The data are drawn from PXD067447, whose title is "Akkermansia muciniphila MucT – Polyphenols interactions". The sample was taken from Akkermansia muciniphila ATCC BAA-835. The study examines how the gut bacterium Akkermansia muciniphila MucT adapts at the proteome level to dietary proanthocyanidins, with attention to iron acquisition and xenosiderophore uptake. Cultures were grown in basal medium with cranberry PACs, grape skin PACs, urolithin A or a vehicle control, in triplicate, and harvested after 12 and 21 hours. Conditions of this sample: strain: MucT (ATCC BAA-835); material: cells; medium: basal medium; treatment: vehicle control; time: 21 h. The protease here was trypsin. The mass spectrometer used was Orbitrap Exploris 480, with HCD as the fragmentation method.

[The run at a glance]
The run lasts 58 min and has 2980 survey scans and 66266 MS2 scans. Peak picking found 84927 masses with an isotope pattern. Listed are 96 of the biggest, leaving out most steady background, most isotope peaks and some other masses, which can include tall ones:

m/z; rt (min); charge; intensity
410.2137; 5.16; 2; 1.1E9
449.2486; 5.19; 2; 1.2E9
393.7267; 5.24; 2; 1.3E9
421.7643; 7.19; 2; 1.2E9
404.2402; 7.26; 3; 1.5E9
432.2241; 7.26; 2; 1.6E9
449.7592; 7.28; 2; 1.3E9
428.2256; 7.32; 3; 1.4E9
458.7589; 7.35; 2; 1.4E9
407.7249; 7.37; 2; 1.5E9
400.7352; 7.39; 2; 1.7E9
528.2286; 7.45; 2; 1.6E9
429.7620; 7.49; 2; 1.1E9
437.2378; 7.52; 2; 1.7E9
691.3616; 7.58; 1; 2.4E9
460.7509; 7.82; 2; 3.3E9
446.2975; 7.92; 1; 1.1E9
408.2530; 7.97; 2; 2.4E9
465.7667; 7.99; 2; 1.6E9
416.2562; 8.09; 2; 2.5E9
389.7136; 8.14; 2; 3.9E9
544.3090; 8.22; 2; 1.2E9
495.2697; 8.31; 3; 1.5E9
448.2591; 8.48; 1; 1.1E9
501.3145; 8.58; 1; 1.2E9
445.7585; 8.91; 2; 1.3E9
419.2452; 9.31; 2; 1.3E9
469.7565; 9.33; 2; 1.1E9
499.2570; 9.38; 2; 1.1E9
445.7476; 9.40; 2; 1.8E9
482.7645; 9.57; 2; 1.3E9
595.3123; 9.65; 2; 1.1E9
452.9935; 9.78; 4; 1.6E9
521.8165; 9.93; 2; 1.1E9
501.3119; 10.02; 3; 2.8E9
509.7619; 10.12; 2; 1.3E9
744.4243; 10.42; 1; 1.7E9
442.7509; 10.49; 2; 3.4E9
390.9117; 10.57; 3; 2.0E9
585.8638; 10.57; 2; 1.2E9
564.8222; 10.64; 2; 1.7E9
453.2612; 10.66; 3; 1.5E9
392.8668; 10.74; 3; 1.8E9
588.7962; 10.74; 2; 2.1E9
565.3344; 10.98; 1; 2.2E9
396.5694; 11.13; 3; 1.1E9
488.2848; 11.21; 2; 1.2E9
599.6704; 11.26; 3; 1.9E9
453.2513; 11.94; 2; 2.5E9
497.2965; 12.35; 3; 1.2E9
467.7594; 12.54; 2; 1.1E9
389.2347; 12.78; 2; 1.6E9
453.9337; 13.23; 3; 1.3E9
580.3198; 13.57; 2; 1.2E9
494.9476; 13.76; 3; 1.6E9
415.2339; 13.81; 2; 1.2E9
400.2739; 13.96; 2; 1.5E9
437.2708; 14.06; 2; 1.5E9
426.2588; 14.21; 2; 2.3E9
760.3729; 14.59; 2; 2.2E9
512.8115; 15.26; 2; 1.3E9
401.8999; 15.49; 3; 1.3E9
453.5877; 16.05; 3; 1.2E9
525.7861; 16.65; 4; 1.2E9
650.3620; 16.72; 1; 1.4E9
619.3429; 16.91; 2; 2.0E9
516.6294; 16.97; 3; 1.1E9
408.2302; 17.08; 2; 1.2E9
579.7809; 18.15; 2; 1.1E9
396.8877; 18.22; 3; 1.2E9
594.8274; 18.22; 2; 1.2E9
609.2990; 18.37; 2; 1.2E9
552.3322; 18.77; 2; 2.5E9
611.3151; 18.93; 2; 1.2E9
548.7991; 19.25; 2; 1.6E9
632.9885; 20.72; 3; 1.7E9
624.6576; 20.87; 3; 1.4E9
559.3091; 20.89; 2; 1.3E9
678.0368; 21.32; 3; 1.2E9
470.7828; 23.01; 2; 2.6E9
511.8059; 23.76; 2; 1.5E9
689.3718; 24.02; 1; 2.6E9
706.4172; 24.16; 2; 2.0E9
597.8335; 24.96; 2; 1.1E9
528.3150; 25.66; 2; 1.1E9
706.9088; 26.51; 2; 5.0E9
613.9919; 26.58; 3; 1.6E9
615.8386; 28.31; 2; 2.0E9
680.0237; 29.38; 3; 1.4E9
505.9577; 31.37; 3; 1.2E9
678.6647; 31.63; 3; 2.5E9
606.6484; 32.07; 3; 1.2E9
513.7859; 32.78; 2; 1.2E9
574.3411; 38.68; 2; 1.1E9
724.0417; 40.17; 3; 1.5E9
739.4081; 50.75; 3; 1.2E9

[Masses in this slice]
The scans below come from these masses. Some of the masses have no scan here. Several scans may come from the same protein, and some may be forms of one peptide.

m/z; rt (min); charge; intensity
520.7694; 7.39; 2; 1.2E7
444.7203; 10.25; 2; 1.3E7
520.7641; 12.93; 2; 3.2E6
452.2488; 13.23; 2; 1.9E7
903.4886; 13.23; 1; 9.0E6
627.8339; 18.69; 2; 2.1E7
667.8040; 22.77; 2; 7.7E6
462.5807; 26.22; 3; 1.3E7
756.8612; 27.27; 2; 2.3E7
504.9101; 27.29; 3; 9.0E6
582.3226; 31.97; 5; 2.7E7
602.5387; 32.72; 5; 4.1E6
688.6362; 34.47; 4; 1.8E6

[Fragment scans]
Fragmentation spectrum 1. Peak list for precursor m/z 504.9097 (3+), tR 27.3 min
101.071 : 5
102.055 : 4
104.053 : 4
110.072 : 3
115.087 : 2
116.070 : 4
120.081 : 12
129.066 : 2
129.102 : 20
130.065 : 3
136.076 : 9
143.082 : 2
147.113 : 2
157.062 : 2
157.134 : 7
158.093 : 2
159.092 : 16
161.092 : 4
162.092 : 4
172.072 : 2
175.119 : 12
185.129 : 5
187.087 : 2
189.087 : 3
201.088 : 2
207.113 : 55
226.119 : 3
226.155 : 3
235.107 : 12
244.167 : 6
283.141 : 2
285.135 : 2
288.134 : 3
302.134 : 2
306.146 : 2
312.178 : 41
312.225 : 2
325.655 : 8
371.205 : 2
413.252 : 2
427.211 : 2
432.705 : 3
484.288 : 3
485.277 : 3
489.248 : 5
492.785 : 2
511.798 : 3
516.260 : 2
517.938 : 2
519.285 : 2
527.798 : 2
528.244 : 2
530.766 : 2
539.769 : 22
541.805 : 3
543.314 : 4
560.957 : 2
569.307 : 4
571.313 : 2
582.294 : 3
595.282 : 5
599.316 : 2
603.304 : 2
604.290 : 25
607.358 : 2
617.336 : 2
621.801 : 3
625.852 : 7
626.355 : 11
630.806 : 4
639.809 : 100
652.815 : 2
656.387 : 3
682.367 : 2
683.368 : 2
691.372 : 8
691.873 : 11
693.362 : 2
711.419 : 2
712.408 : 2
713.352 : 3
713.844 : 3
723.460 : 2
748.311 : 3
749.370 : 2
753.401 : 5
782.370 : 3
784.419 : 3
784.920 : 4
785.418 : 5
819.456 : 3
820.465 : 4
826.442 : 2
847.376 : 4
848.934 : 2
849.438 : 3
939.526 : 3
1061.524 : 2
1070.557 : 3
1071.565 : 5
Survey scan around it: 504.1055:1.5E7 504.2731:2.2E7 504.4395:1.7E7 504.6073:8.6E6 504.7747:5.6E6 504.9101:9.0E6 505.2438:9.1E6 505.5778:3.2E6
Ranking:
* SFAETLVDRECSR (secure, 99%)
Peak annotations: 175.119 [y_1]; 325.655 [y_5^2]; 432.705 [y_7^2]; 489.248 [y_8^2]; 539.769 [y_9^2]; 604.290 [y_10^2]; 639.809 [y_11^2]; 713.352 [y_12^2]; 235.107 [b_2]; 306.146 [b_3]; 158.093 [y_1-17]; 748.311 [y_6-17]; 847.376 [y_7-17]; 530.766 [y_9-18^2]; 595.282 [y_10-18^2]; 630.806 [y_11-18^2]; 288.134 [b_3-18]; 207.113 [a_2]; 201.088 [internal AE]; 302.134 [internal AET]; 371.205 [internal VDR]; 484.288 [internal LVDR]; 102.055 [Imm-E]; 120.081 [Imm-F]

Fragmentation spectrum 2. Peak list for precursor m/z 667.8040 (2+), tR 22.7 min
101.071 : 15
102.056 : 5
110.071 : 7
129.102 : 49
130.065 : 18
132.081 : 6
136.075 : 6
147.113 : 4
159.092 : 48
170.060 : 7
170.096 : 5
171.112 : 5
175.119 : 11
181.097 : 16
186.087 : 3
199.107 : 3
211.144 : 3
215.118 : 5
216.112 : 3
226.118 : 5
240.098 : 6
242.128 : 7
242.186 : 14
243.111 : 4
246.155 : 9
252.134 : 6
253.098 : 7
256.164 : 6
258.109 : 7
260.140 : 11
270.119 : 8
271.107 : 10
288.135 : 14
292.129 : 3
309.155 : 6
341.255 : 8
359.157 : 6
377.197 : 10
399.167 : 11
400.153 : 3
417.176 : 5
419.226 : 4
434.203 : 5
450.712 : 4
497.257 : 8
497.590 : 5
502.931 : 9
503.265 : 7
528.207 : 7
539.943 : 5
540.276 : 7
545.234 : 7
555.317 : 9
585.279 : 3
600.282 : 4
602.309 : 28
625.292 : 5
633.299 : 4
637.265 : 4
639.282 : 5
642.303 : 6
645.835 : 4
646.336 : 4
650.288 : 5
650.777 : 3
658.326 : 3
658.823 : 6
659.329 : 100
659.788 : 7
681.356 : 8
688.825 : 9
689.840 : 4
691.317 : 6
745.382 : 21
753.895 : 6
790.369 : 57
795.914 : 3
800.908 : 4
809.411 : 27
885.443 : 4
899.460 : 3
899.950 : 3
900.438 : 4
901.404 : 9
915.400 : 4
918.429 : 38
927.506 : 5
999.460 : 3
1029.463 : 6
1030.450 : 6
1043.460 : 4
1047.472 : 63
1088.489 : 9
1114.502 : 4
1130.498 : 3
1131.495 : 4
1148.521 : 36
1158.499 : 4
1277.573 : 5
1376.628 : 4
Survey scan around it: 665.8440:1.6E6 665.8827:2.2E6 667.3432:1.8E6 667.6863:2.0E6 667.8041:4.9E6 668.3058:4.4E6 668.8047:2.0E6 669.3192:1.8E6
Ranking:
* WTEQMGPQMAR (secure, 99%)
Peak annotations: 175.119 [y_1]; 246.155 [y_2]; 377.197 [y_3]; 602.309 [y_5]; 659.329 [y_6]; 790.369 [y_7]; 918.429 [y_8]; 1047.472 [y_9]; 1148.521 [y_10]; 288.135 [b_2]; 417.176 [b_3]; 545.234 [b_4]; 585.279 [y_5-17]; 642.303 [y_6-17]; 901.404 [y_8-17]; 1029.463 [y_9-18]; 1030.450 [y_9-17]; 1131.495 [y_10-17]; 399.167 [b_3-18]; 528.207 [b_4-17]; 260.140 [a_2]; 226.118 [internal PQ]; 240.098 [internal EQ-18]; 258.109 [internal EQ]; 359.157 [internal TEQ]; 101.071 [Imm-Q]; 102.056 [Imm-E]; 159.092 [Imm-W]

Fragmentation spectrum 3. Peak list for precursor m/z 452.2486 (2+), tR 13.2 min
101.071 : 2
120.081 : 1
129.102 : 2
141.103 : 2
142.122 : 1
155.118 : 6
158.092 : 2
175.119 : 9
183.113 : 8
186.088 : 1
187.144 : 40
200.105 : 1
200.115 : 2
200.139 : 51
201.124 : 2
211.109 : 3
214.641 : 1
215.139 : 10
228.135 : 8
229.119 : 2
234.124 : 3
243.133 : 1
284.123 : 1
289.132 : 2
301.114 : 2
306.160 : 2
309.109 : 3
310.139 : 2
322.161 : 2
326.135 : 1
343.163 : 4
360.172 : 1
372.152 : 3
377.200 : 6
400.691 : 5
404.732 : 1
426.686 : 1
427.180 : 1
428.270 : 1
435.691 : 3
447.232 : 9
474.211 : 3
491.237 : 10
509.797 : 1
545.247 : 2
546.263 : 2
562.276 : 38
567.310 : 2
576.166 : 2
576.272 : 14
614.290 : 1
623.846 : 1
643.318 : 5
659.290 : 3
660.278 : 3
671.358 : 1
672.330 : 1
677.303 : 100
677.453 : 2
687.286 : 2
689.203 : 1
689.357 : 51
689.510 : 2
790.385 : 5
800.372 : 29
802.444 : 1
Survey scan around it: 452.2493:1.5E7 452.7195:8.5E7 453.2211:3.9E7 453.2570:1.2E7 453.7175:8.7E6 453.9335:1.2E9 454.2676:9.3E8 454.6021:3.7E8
Ranking:
* TILENASR (secure, 99%)
Peak annotations: 175.119 [y_1]; 447.232 [y_4]; 576.272 [y_5]; 689.357 [y_6]; 802.444 [y_7]; 215.139 [b_2]; 158.092 [y_1-17]; 672.330 [y_6-17]; 187.144 [a_2]
Probably mixed in: NLDANAMR (2+), giving 228.135 [b_2]; 306.160 [y_2]; 343.163 [b_3]; 491.237 [y_4]; 562.276 [y_5]; 677.303 [y_6]; 790.385 [y_7]

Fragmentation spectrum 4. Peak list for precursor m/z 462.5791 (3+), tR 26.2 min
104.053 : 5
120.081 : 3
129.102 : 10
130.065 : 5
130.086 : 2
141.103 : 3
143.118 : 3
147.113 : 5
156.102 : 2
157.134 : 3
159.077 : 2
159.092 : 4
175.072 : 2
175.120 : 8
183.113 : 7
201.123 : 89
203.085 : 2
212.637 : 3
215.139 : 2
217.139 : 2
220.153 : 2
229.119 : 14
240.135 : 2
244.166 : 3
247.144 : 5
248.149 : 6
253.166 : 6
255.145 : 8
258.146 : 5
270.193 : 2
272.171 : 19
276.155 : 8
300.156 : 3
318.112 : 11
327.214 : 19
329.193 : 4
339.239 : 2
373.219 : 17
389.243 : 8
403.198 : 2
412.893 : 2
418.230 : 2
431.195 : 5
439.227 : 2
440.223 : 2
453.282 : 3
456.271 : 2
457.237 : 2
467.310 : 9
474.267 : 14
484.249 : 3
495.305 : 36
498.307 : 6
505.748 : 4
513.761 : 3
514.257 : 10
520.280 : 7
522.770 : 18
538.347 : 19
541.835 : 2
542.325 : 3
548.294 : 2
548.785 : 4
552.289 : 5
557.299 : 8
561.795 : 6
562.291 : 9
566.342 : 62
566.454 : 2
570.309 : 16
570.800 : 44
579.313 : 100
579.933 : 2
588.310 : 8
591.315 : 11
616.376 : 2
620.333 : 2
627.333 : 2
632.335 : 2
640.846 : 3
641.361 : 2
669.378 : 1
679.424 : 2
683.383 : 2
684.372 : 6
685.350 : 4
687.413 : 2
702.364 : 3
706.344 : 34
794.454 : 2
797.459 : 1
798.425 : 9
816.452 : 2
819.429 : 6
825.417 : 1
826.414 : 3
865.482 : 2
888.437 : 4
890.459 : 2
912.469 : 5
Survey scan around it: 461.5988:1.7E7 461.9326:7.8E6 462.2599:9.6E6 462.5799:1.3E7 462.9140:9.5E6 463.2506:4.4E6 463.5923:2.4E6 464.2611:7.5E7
Ranking:
* DLLRWNNTTPR (probable, 90%)
Peak annotations: 175.120 [y_1]; 272.171 [y_2]; 373.219 [y_3]; 474.267 [y_4]; 588.310 [y_5]; 888.437 [y_7]; 522.770 [y_8^2]; 579.313 [y_9^2]; 229.119 [b_2]; 498.307 [b_4]; 798.425 [b_6]; 912.469 [b_7]; 255.145 [y_2-17]; 457.237 [y_4-17]; 513.761 [y_8-18^2]; 514.257 [y_8-17^2]; 570.800 [y_9-17^2]; 548.785 [b_9-18^2]; 201.123 [a_2]; 270.193 [internal LR]; 300.156 [internal TTP]; 456.271 [internal LRW]; 159.092 [Imm-W]
Probably mixed in: RVAPAALDAMIEK (3+), giving 147.113 [y_1]; 276.155 [y_2]; 327.214 [b_3]; 389.243 [y_3]; 495.305 [b_5]; 520.280 [y_4]; 566.342 [b_6]; 591.315 [y_5]; 679.424 [b_7]; 706.344 [y_6]; 794.454 [b_8]; 819.429 [y_7]

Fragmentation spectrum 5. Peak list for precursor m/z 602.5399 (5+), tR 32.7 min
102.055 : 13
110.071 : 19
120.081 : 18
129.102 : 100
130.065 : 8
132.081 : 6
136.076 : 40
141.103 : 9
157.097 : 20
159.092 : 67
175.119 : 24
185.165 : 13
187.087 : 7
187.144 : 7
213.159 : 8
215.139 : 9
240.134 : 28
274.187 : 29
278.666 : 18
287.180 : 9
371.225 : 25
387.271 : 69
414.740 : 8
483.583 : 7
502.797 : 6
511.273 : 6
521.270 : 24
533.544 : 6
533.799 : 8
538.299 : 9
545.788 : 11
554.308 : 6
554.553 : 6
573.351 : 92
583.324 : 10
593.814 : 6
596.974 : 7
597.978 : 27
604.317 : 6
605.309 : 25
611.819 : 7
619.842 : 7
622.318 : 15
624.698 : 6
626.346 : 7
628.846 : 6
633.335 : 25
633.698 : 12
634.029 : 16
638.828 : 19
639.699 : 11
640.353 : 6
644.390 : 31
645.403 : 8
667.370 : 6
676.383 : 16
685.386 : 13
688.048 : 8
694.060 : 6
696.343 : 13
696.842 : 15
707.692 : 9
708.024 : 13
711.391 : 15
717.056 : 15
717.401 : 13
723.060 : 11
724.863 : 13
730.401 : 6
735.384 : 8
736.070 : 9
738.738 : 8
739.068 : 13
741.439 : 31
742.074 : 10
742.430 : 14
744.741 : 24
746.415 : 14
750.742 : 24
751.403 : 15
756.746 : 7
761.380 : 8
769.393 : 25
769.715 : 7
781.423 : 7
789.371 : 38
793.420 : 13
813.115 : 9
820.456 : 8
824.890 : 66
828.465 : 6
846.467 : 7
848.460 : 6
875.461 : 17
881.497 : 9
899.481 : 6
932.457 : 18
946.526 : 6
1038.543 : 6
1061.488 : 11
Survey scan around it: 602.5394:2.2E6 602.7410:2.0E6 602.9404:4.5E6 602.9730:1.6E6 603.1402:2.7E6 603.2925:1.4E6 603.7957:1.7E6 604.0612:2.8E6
Ranking:
* EKTILEEREKLPLSIHYSTPAWLVR (secure, 99%)
Peak annotations: 175.119 [y_1]; 274.187 [y_2]; 387.271 [y_3]; 573.351 [y_4]; 287.180 [y_4^2]; 644.390 [y_5]; 741.439 [y_6]; 371.225 [y_6^2]; 820.456 [y_14^2]; 846.467 [y_21^3]; 628.846 [b_10^2]; 685.386 [b_11^2]; 639.699 [b_16^3]; 694.060 [b_17^3]; 723.060 [b_18^3]; 756.746 [b_19^3]; 278.666 [y_4-17^2]; 240.134 [b_2-18]; 619.842 [b_10-18^2]; 676.383 [b_11-18^2]; 102.055 [a_1]; 110.071 [Imm-H]; 136.076 [Imm-Y]; 159.092 [Imm-W]
Probably mixed in: NKGLGYIEYFTPNYK (3+), giving 521.270 [y_4]; 622.318 [y_5]; 633.335 [b_6]; 746.415 [b_7]; 769.393 [y_6]; 875.461 [b_8]; 932.457 [y_7]; 1061.488 [y_8]

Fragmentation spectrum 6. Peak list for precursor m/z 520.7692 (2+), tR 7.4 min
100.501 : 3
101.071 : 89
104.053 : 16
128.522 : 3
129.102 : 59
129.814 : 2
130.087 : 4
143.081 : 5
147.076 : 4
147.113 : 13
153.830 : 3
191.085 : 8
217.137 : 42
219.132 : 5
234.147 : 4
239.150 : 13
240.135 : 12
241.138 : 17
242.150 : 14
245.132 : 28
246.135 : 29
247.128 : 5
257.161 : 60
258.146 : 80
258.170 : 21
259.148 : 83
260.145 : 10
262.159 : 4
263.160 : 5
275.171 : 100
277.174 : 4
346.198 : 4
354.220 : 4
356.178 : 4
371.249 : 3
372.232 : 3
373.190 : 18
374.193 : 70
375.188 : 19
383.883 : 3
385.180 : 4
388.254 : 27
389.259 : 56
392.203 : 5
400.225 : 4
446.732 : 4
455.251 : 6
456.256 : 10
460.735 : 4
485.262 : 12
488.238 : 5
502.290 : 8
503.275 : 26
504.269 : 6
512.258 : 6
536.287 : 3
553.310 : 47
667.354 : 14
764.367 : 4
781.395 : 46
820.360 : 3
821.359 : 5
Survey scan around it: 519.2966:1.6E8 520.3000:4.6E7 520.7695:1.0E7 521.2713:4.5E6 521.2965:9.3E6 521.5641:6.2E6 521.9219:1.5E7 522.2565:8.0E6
Ranking:
* MKNNPPSPR (secure, 99%)
Peak annotations: 456.256 [y_4]; 553.310 [y_5]; 667.354 [y_6]; 781.395 [y_7]; 455.251 [y_8^2]; 260.145 [b_2]; 374.193 [b_3]; 488.238 [b_4]; 385.180 [b_7^2]; 536.287 [y_5-17]; 764.367 [y_7-17]; 446.732 [y_8-17^2]; 356.178 [b_3-18]; 512.258 [precursor-17^2]; 104.053 [Imm-M]

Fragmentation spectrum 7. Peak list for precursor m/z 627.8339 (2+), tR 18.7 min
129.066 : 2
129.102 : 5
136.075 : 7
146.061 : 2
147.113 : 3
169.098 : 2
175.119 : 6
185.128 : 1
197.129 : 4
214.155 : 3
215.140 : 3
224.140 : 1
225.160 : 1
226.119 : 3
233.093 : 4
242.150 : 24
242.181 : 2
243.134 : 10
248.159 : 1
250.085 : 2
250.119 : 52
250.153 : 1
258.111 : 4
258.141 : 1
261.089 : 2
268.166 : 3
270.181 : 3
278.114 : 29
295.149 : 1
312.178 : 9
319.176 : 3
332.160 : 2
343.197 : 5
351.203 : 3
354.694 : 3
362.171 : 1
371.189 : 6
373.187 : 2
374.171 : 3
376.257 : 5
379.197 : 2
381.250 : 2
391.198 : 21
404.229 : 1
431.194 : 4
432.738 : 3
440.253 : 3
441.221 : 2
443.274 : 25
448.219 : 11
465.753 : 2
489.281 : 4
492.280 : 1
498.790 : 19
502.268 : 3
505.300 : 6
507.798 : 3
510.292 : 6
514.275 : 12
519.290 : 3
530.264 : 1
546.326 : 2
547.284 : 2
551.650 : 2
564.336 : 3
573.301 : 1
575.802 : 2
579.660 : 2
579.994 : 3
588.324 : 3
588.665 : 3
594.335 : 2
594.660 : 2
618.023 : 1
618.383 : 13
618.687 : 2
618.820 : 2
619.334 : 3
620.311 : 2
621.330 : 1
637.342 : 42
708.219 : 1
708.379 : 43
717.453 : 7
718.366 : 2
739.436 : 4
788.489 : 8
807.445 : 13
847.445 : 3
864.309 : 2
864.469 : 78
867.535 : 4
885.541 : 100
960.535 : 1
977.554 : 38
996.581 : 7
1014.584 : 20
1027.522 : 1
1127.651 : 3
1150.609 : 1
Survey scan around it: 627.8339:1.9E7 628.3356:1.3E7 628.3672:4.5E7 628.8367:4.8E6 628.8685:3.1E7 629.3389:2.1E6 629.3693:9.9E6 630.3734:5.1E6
Ranking:
* NYLGVAPVEHR (secure, 99%)
Peak annotations: 175.119 [y_1]; 312.178 [y_2]; 441.221 [y_3]; 637.342 [y_5]; 319.176 [y_5^2]; 708.379 [y_6]; 354.694 [y_6^2]; 807.445 [y_7]; 404.229 [y_7^2]; 864.469 [y_8]; 432.738 [y_8^2]; 977.554 [y_9]; 489.281 [y_9^2]; 278.114 [b_2]; 391.198 [b_3]; 448.219 [b_4]; 547.284 [b_5]; 295.149 [y_2-17]; 619.334 [y_5-18]; 620.311 [y_5-17]; 847.445 [y_8-17]; 960.535 [y_9-17]; 261.089 [b_2-17]; 373.187 [b_3-18]; 374.171 [b_3-17]; 431.194 [b_4-17]; 530.264 [b_5-17]; 250.119 [a_2]; 519.290 [a_5]; 169.098 [internal AP]; 197.129 [internal PV]; 268.166 [internal VAP]; 270.181 [internal LGV]; 136.075 [Imm-Y]
Probably mixed in: GAIEPAVLEKTK (2+), giving 129.066 [b_2]; 147.113 [y_1]; 242.150 [b_3]; 248.159 [y_2]; 376.257 [y_3]; 505.300 [y_4]; 618.383 [y_5]; 717.453 [y_6]; 788.489 [y_7]; 885.541 [y_8]; 1014.584 [y_9]

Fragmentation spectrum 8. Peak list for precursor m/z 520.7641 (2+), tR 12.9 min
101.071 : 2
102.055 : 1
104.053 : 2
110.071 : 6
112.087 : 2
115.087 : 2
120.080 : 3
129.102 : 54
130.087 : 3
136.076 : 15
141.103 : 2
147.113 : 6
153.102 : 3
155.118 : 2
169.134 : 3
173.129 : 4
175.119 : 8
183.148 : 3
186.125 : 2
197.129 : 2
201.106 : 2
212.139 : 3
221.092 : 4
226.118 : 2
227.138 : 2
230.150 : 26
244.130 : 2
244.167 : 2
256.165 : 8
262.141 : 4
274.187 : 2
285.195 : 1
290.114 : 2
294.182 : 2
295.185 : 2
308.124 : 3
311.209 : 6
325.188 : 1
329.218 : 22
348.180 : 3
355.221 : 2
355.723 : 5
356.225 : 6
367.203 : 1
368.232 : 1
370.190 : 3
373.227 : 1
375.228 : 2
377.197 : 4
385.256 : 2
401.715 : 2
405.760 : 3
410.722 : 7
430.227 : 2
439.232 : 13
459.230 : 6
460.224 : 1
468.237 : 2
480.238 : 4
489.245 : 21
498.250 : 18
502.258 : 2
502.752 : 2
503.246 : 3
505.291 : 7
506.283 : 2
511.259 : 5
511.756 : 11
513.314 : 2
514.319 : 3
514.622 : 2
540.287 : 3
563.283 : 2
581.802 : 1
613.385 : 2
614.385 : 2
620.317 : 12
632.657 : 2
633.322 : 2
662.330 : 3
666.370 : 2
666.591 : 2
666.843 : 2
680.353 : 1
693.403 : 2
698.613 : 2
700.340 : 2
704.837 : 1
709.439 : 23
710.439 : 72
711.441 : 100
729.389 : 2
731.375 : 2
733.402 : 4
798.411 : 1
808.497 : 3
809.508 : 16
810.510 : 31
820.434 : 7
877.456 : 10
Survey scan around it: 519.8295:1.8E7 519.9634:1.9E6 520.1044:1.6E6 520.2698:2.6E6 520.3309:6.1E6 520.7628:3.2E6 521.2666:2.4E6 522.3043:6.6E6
Ranking:
* YGSLDKAMR (secure, 99%)
Peak annotations: 175.119 [y_1]; 377.197 [y_3]; 505.291 [y_4]; 620.317 [y_5]; 733.402 [y_6]; 367.203 [y_6^2]; 820.434 [y_7]; 410.722 [y_7^2]; 877.456 [y_8]; 439.232 [y_8^2]; 221.092 [b_2]; 308.124 [b_3]; 401.715 [y_7-18^2]; 430.227 [y_8-18^2]; 290.114 [b_3-18]; 511.756 [precursor-18^2]; 104.053 [Imm-M]; 112.087 [Imm-R-17]; 136.076 [Imm-Y]
Probably mixed in: TKVPVQPLR (2+), giving 230.150 [b_2]; 329.218 [b_3]; 385.256 [y_3]; 513.314 [y_4]; 709.439 [y_6]

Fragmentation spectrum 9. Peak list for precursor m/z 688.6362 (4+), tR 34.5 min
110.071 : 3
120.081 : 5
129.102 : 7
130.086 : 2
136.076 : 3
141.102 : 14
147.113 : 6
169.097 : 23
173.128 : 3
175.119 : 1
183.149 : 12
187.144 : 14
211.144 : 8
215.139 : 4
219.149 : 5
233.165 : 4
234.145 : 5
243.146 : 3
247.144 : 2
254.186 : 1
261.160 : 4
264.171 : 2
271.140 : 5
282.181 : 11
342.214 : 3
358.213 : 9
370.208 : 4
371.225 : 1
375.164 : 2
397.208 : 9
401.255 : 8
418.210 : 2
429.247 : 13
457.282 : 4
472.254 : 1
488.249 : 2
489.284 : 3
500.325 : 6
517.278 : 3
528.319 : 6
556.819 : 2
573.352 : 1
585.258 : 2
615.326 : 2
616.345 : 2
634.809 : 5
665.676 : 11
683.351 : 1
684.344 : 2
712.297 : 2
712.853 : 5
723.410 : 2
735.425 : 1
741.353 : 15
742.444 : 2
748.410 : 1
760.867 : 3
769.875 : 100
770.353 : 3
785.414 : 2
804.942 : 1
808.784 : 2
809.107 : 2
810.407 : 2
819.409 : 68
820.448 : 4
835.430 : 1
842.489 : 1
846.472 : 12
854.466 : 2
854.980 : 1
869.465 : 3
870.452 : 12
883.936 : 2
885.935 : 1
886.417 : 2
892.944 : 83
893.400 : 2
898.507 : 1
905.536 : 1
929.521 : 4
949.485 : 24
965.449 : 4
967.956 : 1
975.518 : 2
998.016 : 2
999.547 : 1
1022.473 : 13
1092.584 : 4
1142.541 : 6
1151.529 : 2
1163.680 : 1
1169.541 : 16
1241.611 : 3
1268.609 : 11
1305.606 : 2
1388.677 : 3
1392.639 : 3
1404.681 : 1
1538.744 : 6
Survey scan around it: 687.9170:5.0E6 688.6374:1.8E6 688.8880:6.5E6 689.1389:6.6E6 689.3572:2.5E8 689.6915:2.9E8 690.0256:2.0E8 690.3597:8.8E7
Relative to scan 5, the neutral mass is about 257.15 Da lighter. The peaks in common include that scan's y_1, y_4, y_6^2, y_14^2 and y_21^3. Moved by the same mass, divided by the ion's charge: scan 5's b_11^2 to 556.819 (b_9^2 here).
Ranking:
* TILEEREKLPLSIHYSTPAWLVR (probable, 90%)
Peak annotations: 175.119 [y_1]; 573.352 [y_4]; 371.225 [y_6^2]; 842.489 [y_7]; 929.521 [y_8]; 1092.584 [y_9]; 615.326 [y_10^2]; 820.448 [y_14^2]; 846.472 [y_21^3]; 215.139 [b_2]; 999.547 [b_8]; 556.819 [b_9^2]; 187.144 [a_2]; 110.071 [Imm-H]; 136.076 [Imm-Y]
Probably mixed in: APIFVGGGVVFGPRPCDYSK (3+), giving 147.113 [y_1]; 169.097 [b_2]; 234.145 [y_2]; 282.181 [b_3]; 397.208 [y_3]; 429.247 [b_4]; 528.319 [b_5]; 712.297 [y_6]; 965.449 [y_8]; 1022.473 [y_9]; 1169.541 [y_10]; 1268.609 [y_11]; 1538.744 [y_15]

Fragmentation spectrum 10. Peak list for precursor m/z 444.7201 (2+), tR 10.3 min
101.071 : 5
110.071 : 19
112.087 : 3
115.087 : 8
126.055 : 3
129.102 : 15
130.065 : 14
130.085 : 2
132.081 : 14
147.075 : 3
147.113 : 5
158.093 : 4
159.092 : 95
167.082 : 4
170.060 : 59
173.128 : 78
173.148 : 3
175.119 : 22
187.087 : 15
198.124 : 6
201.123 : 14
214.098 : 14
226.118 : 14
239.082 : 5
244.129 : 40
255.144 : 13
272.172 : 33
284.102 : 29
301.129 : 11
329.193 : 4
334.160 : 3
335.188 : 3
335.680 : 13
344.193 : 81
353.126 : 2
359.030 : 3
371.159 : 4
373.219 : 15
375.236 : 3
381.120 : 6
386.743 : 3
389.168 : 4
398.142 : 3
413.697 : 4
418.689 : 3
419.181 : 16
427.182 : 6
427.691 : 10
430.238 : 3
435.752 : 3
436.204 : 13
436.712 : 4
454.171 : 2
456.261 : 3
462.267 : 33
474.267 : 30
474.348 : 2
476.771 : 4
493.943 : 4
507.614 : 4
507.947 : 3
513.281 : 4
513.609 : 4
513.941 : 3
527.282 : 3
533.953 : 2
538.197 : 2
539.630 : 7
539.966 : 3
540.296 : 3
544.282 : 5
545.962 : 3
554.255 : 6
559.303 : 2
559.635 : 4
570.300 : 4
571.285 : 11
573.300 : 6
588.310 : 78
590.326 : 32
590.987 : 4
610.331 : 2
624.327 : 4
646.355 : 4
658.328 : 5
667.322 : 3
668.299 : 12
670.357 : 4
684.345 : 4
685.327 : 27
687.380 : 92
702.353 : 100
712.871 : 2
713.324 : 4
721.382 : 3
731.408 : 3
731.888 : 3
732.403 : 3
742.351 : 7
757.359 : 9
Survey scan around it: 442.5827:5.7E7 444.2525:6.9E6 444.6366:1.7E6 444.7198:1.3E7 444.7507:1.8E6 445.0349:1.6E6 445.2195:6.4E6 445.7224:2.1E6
Compared with scan 4, the neutral mass is about 497.29 Da lighter. The peaks in common include that scan's y_1, y_2, y_3, y_4 and y_5. Moved by the same mass: scan 4's b_6 to 301.129 (b_2 here).
Ranking:
* WNNTTPR (secure, 99%)
Peak annotations: 175.119 [y_1]; 272.172 [y_2]; 373.219 [y_3]; 474.267 [y_4]; 588.310 [y_5]; 702.353 [y_6]; 301.129 [b_2]; 158.093 [y_1-17]; 255.144 [y_2-17]; 456.261 [y_4-18]; 570.300 [y_5-18]; 571.285 [y_5-17]; 684.345 [y_6-18]; 685.327 [y_6-17]; 284.102 [b_2-17]; 398.142 [b_3-17]; 436.204 [precursor-17^2]; 112.087 [Imm-R-17]; 159.092 [Imm-W]
Probably mixed in: TVPQSSIR (2+), giving 201.123 [b_2]; 375.236 [y_3]; 462.267 [y_4]; 590.326 [y_5]; 687.380 [y_6]

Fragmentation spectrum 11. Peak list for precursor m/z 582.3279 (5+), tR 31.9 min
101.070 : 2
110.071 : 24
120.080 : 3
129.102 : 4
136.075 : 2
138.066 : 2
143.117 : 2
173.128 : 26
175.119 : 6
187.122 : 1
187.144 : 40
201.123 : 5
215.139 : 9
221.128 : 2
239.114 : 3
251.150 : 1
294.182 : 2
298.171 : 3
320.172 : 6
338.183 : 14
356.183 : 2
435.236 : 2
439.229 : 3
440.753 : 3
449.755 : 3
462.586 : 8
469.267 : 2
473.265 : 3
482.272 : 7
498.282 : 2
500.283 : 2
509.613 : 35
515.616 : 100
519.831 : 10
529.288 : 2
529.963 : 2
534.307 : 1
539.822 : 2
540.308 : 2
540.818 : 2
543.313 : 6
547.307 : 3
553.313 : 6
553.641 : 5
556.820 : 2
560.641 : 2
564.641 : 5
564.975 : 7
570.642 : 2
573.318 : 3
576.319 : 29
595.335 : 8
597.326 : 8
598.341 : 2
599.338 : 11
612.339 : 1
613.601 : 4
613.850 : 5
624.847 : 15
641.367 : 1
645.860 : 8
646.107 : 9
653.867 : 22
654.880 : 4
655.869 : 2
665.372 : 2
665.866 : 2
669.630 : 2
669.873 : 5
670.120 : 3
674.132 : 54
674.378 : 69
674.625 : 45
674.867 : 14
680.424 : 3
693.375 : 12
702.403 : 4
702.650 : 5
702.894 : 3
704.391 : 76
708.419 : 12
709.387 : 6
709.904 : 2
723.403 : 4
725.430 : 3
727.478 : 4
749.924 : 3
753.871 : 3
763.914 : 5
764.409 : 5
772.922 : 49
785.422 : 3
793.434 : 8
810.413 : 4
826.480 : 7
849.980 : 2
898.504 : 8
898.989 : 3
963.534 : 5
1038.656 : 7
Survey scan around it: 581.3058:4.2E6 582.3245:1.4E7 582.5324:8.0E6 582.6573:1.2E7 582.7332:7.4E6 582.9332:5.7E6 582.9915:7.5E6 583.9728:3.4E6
Against scan 9, the neutral mass is about 156.09 Da heavier. Shared peaks include that scan's b_2, b_9^2 and y_1. Moved by the same mass, divided by the ion's charge: scan 9's y_10^2 to 693.375 (y_11^2 here), y_14^2 to 898.504 (y_15^2 here).
Ranking:
* TILEEREKLPLSIHYSTPAWLVRR (probable, 90%)
Peak annotations: 175.119 [y_1]; 543.313 [y_9^2]; 624.847 [y_10^2]; 693.375 [y_11^2]; 462.586 [y_11^3]; 749.924 [y_12^2]; 793.434 [y_13^2]; 529.288 [y_13^3]; 849.980 [y_14^2]; 898.504 [y_15^2]; 599.338 [y_15^3]; 215.139 [b_2]; 500.283 [b_8^2]; 556.820 [b_9^2]; 534.307 [y_9-18^2]; 187.144 [a_2]; 110.071 [Imm-H]; 136.075 [Imm-Y]
Probably mixed in: SLHTLNIRLDFPYR (3+), giving 201.123 [b_2]; 338.183 [b_3]; 435.236 [y_3]; 439.229 [b_4]; 810.413 [y_6]

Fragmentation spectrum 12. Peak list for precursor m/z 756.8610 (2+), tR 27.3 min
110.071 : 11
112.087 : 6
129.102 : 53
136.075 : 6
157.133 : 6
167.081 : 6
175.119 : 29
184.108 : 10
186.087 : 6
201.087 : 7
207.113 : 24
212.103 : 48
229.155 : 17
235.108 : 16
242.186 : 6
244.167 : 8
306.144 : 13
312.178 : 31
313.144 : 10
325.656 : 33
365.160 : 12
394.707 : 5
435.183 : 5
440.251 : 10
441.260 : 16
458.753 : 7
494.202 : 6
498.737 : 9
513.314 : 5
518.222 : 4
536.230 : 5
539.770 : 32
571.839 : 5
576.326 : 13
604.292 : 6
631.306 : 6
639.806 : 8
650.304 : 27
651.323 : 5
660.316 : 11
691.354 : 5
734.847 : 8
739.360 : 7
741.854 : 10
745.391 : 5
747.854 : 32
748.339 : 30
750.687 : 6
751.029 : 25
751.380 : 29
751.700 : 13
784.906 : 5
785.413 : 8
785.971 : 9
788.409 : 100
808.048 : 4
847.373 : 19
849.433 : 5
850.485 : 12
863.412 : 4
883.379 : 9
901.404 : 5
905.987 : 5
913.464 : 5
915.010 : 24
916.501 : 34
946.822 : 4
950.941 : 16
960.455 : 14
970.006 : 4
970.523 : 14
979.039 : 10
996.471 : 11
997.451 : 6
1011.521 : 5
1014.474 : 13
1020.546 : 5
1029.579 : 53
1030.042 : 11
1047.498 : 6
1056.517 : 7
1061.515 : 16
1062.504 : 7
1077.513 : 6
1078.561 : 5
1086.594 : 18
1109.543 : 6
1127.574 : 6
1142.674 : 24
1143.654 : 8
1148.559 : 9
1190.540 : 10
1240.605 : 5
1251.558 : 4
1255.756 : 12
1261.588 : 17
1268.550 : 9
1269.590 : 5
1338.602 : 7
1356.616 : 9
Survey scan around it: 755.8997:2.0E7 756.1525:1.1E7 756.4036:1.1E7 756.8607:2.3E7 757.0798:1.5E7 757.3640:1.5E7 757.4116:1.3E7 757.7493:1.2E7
Same neutral mass as scan 1, at another charge and at about the same time. Recurring here: scan 1's b_2, b_3, y_1, y_9^2, y_10^2 and y_11^2.
Ranking:
* SFAETLVDRECSR (secure, 99%)
Peak annotations: 175.119 [y_1]; 365.160 [y_3]; 494.202 [y_4]; 650.304 [y_5]; 539.770 [y_9^2]; 604.292 [y_10^2]; 639.806 [y_11^2]; 235.108 [b_2]; 306.144 [b_3]; 435.183 [b_4]; 536.230 [b_5]; 863.412 [b_8]; 1148.559 [b_10]; 1251.558 [b_11]; 1338.602 [b_12]; 847.373 [y_7-17]; 960.455 [y_8-17]; 1061.515 [y_9-17]; 1190.540 [y_10-17]; 1261.588 [y_11-17]; 518.222 [b_5-18]; 631.306 [b_6-18]; 207.113 [a_2]; 747.854 [precursor-18^2]; 748.339 [precursor-17^2]; 112.087 [Imm-R-17]

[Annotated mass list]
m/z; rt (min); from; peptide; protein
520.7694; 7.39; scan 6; MKNNPPSPR; Sun protein (B2UP28)
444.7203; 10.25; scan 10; WNNTTPR; Sun protein (B2UP28)
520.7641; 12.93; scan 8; YGSLDKAMR; Phosphodiester glycosidase domain-containing protein (B2UNL7)
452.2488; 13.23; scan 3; TILENASR; Sun protein (B2UP28)
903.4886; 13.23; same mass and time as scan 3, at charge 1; TILENASR; Sun protein (B2UP28)
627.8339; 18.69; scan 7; NYLGVAPVEHR; Phosphodiester glycosidase domain-containing protein (B2UNL7)
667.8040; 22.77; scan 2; WTEQMGPQMAR; Sun protein (B2UP28)
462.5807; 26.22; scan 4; DLLRWNNTTPR; Sun protein (B2UP28)
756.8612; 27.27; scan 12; SFAETLVDRECSR; Sun protein (B2UP28)
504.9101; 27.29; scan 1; SFAETLVDRECSR; Sun protein (B2UP28)
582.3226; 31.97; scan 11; TILEEREKLPLSIHYSTPAWLVRR; Sun protein (B2UP28)
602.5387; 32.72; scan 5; EKTILEEREKLPLSIHYSTPAWLVR; Sun protein (B2UP28)
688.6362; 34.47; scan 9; TILEEREKLPLSIHYSTPAWLVR; Sun protein (B2UP28)

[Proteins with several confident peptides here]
- Scans 1, 2, 3, 4, 5, 6, 9, 10, 11 and 12: 9 peptides of Sun protein (Amuc_0561, B2UP28). These scans cover residues 1-9, 24-36, 125-172 and 345-352 of its 412 residues.
- Scans 7 and 8: 2 peptides of Phosphodiester glycosidase domain-containing protein (Amuc_1920, B2UNL7). These scans cover residues 62-70 and 239-249 of its 249 residues.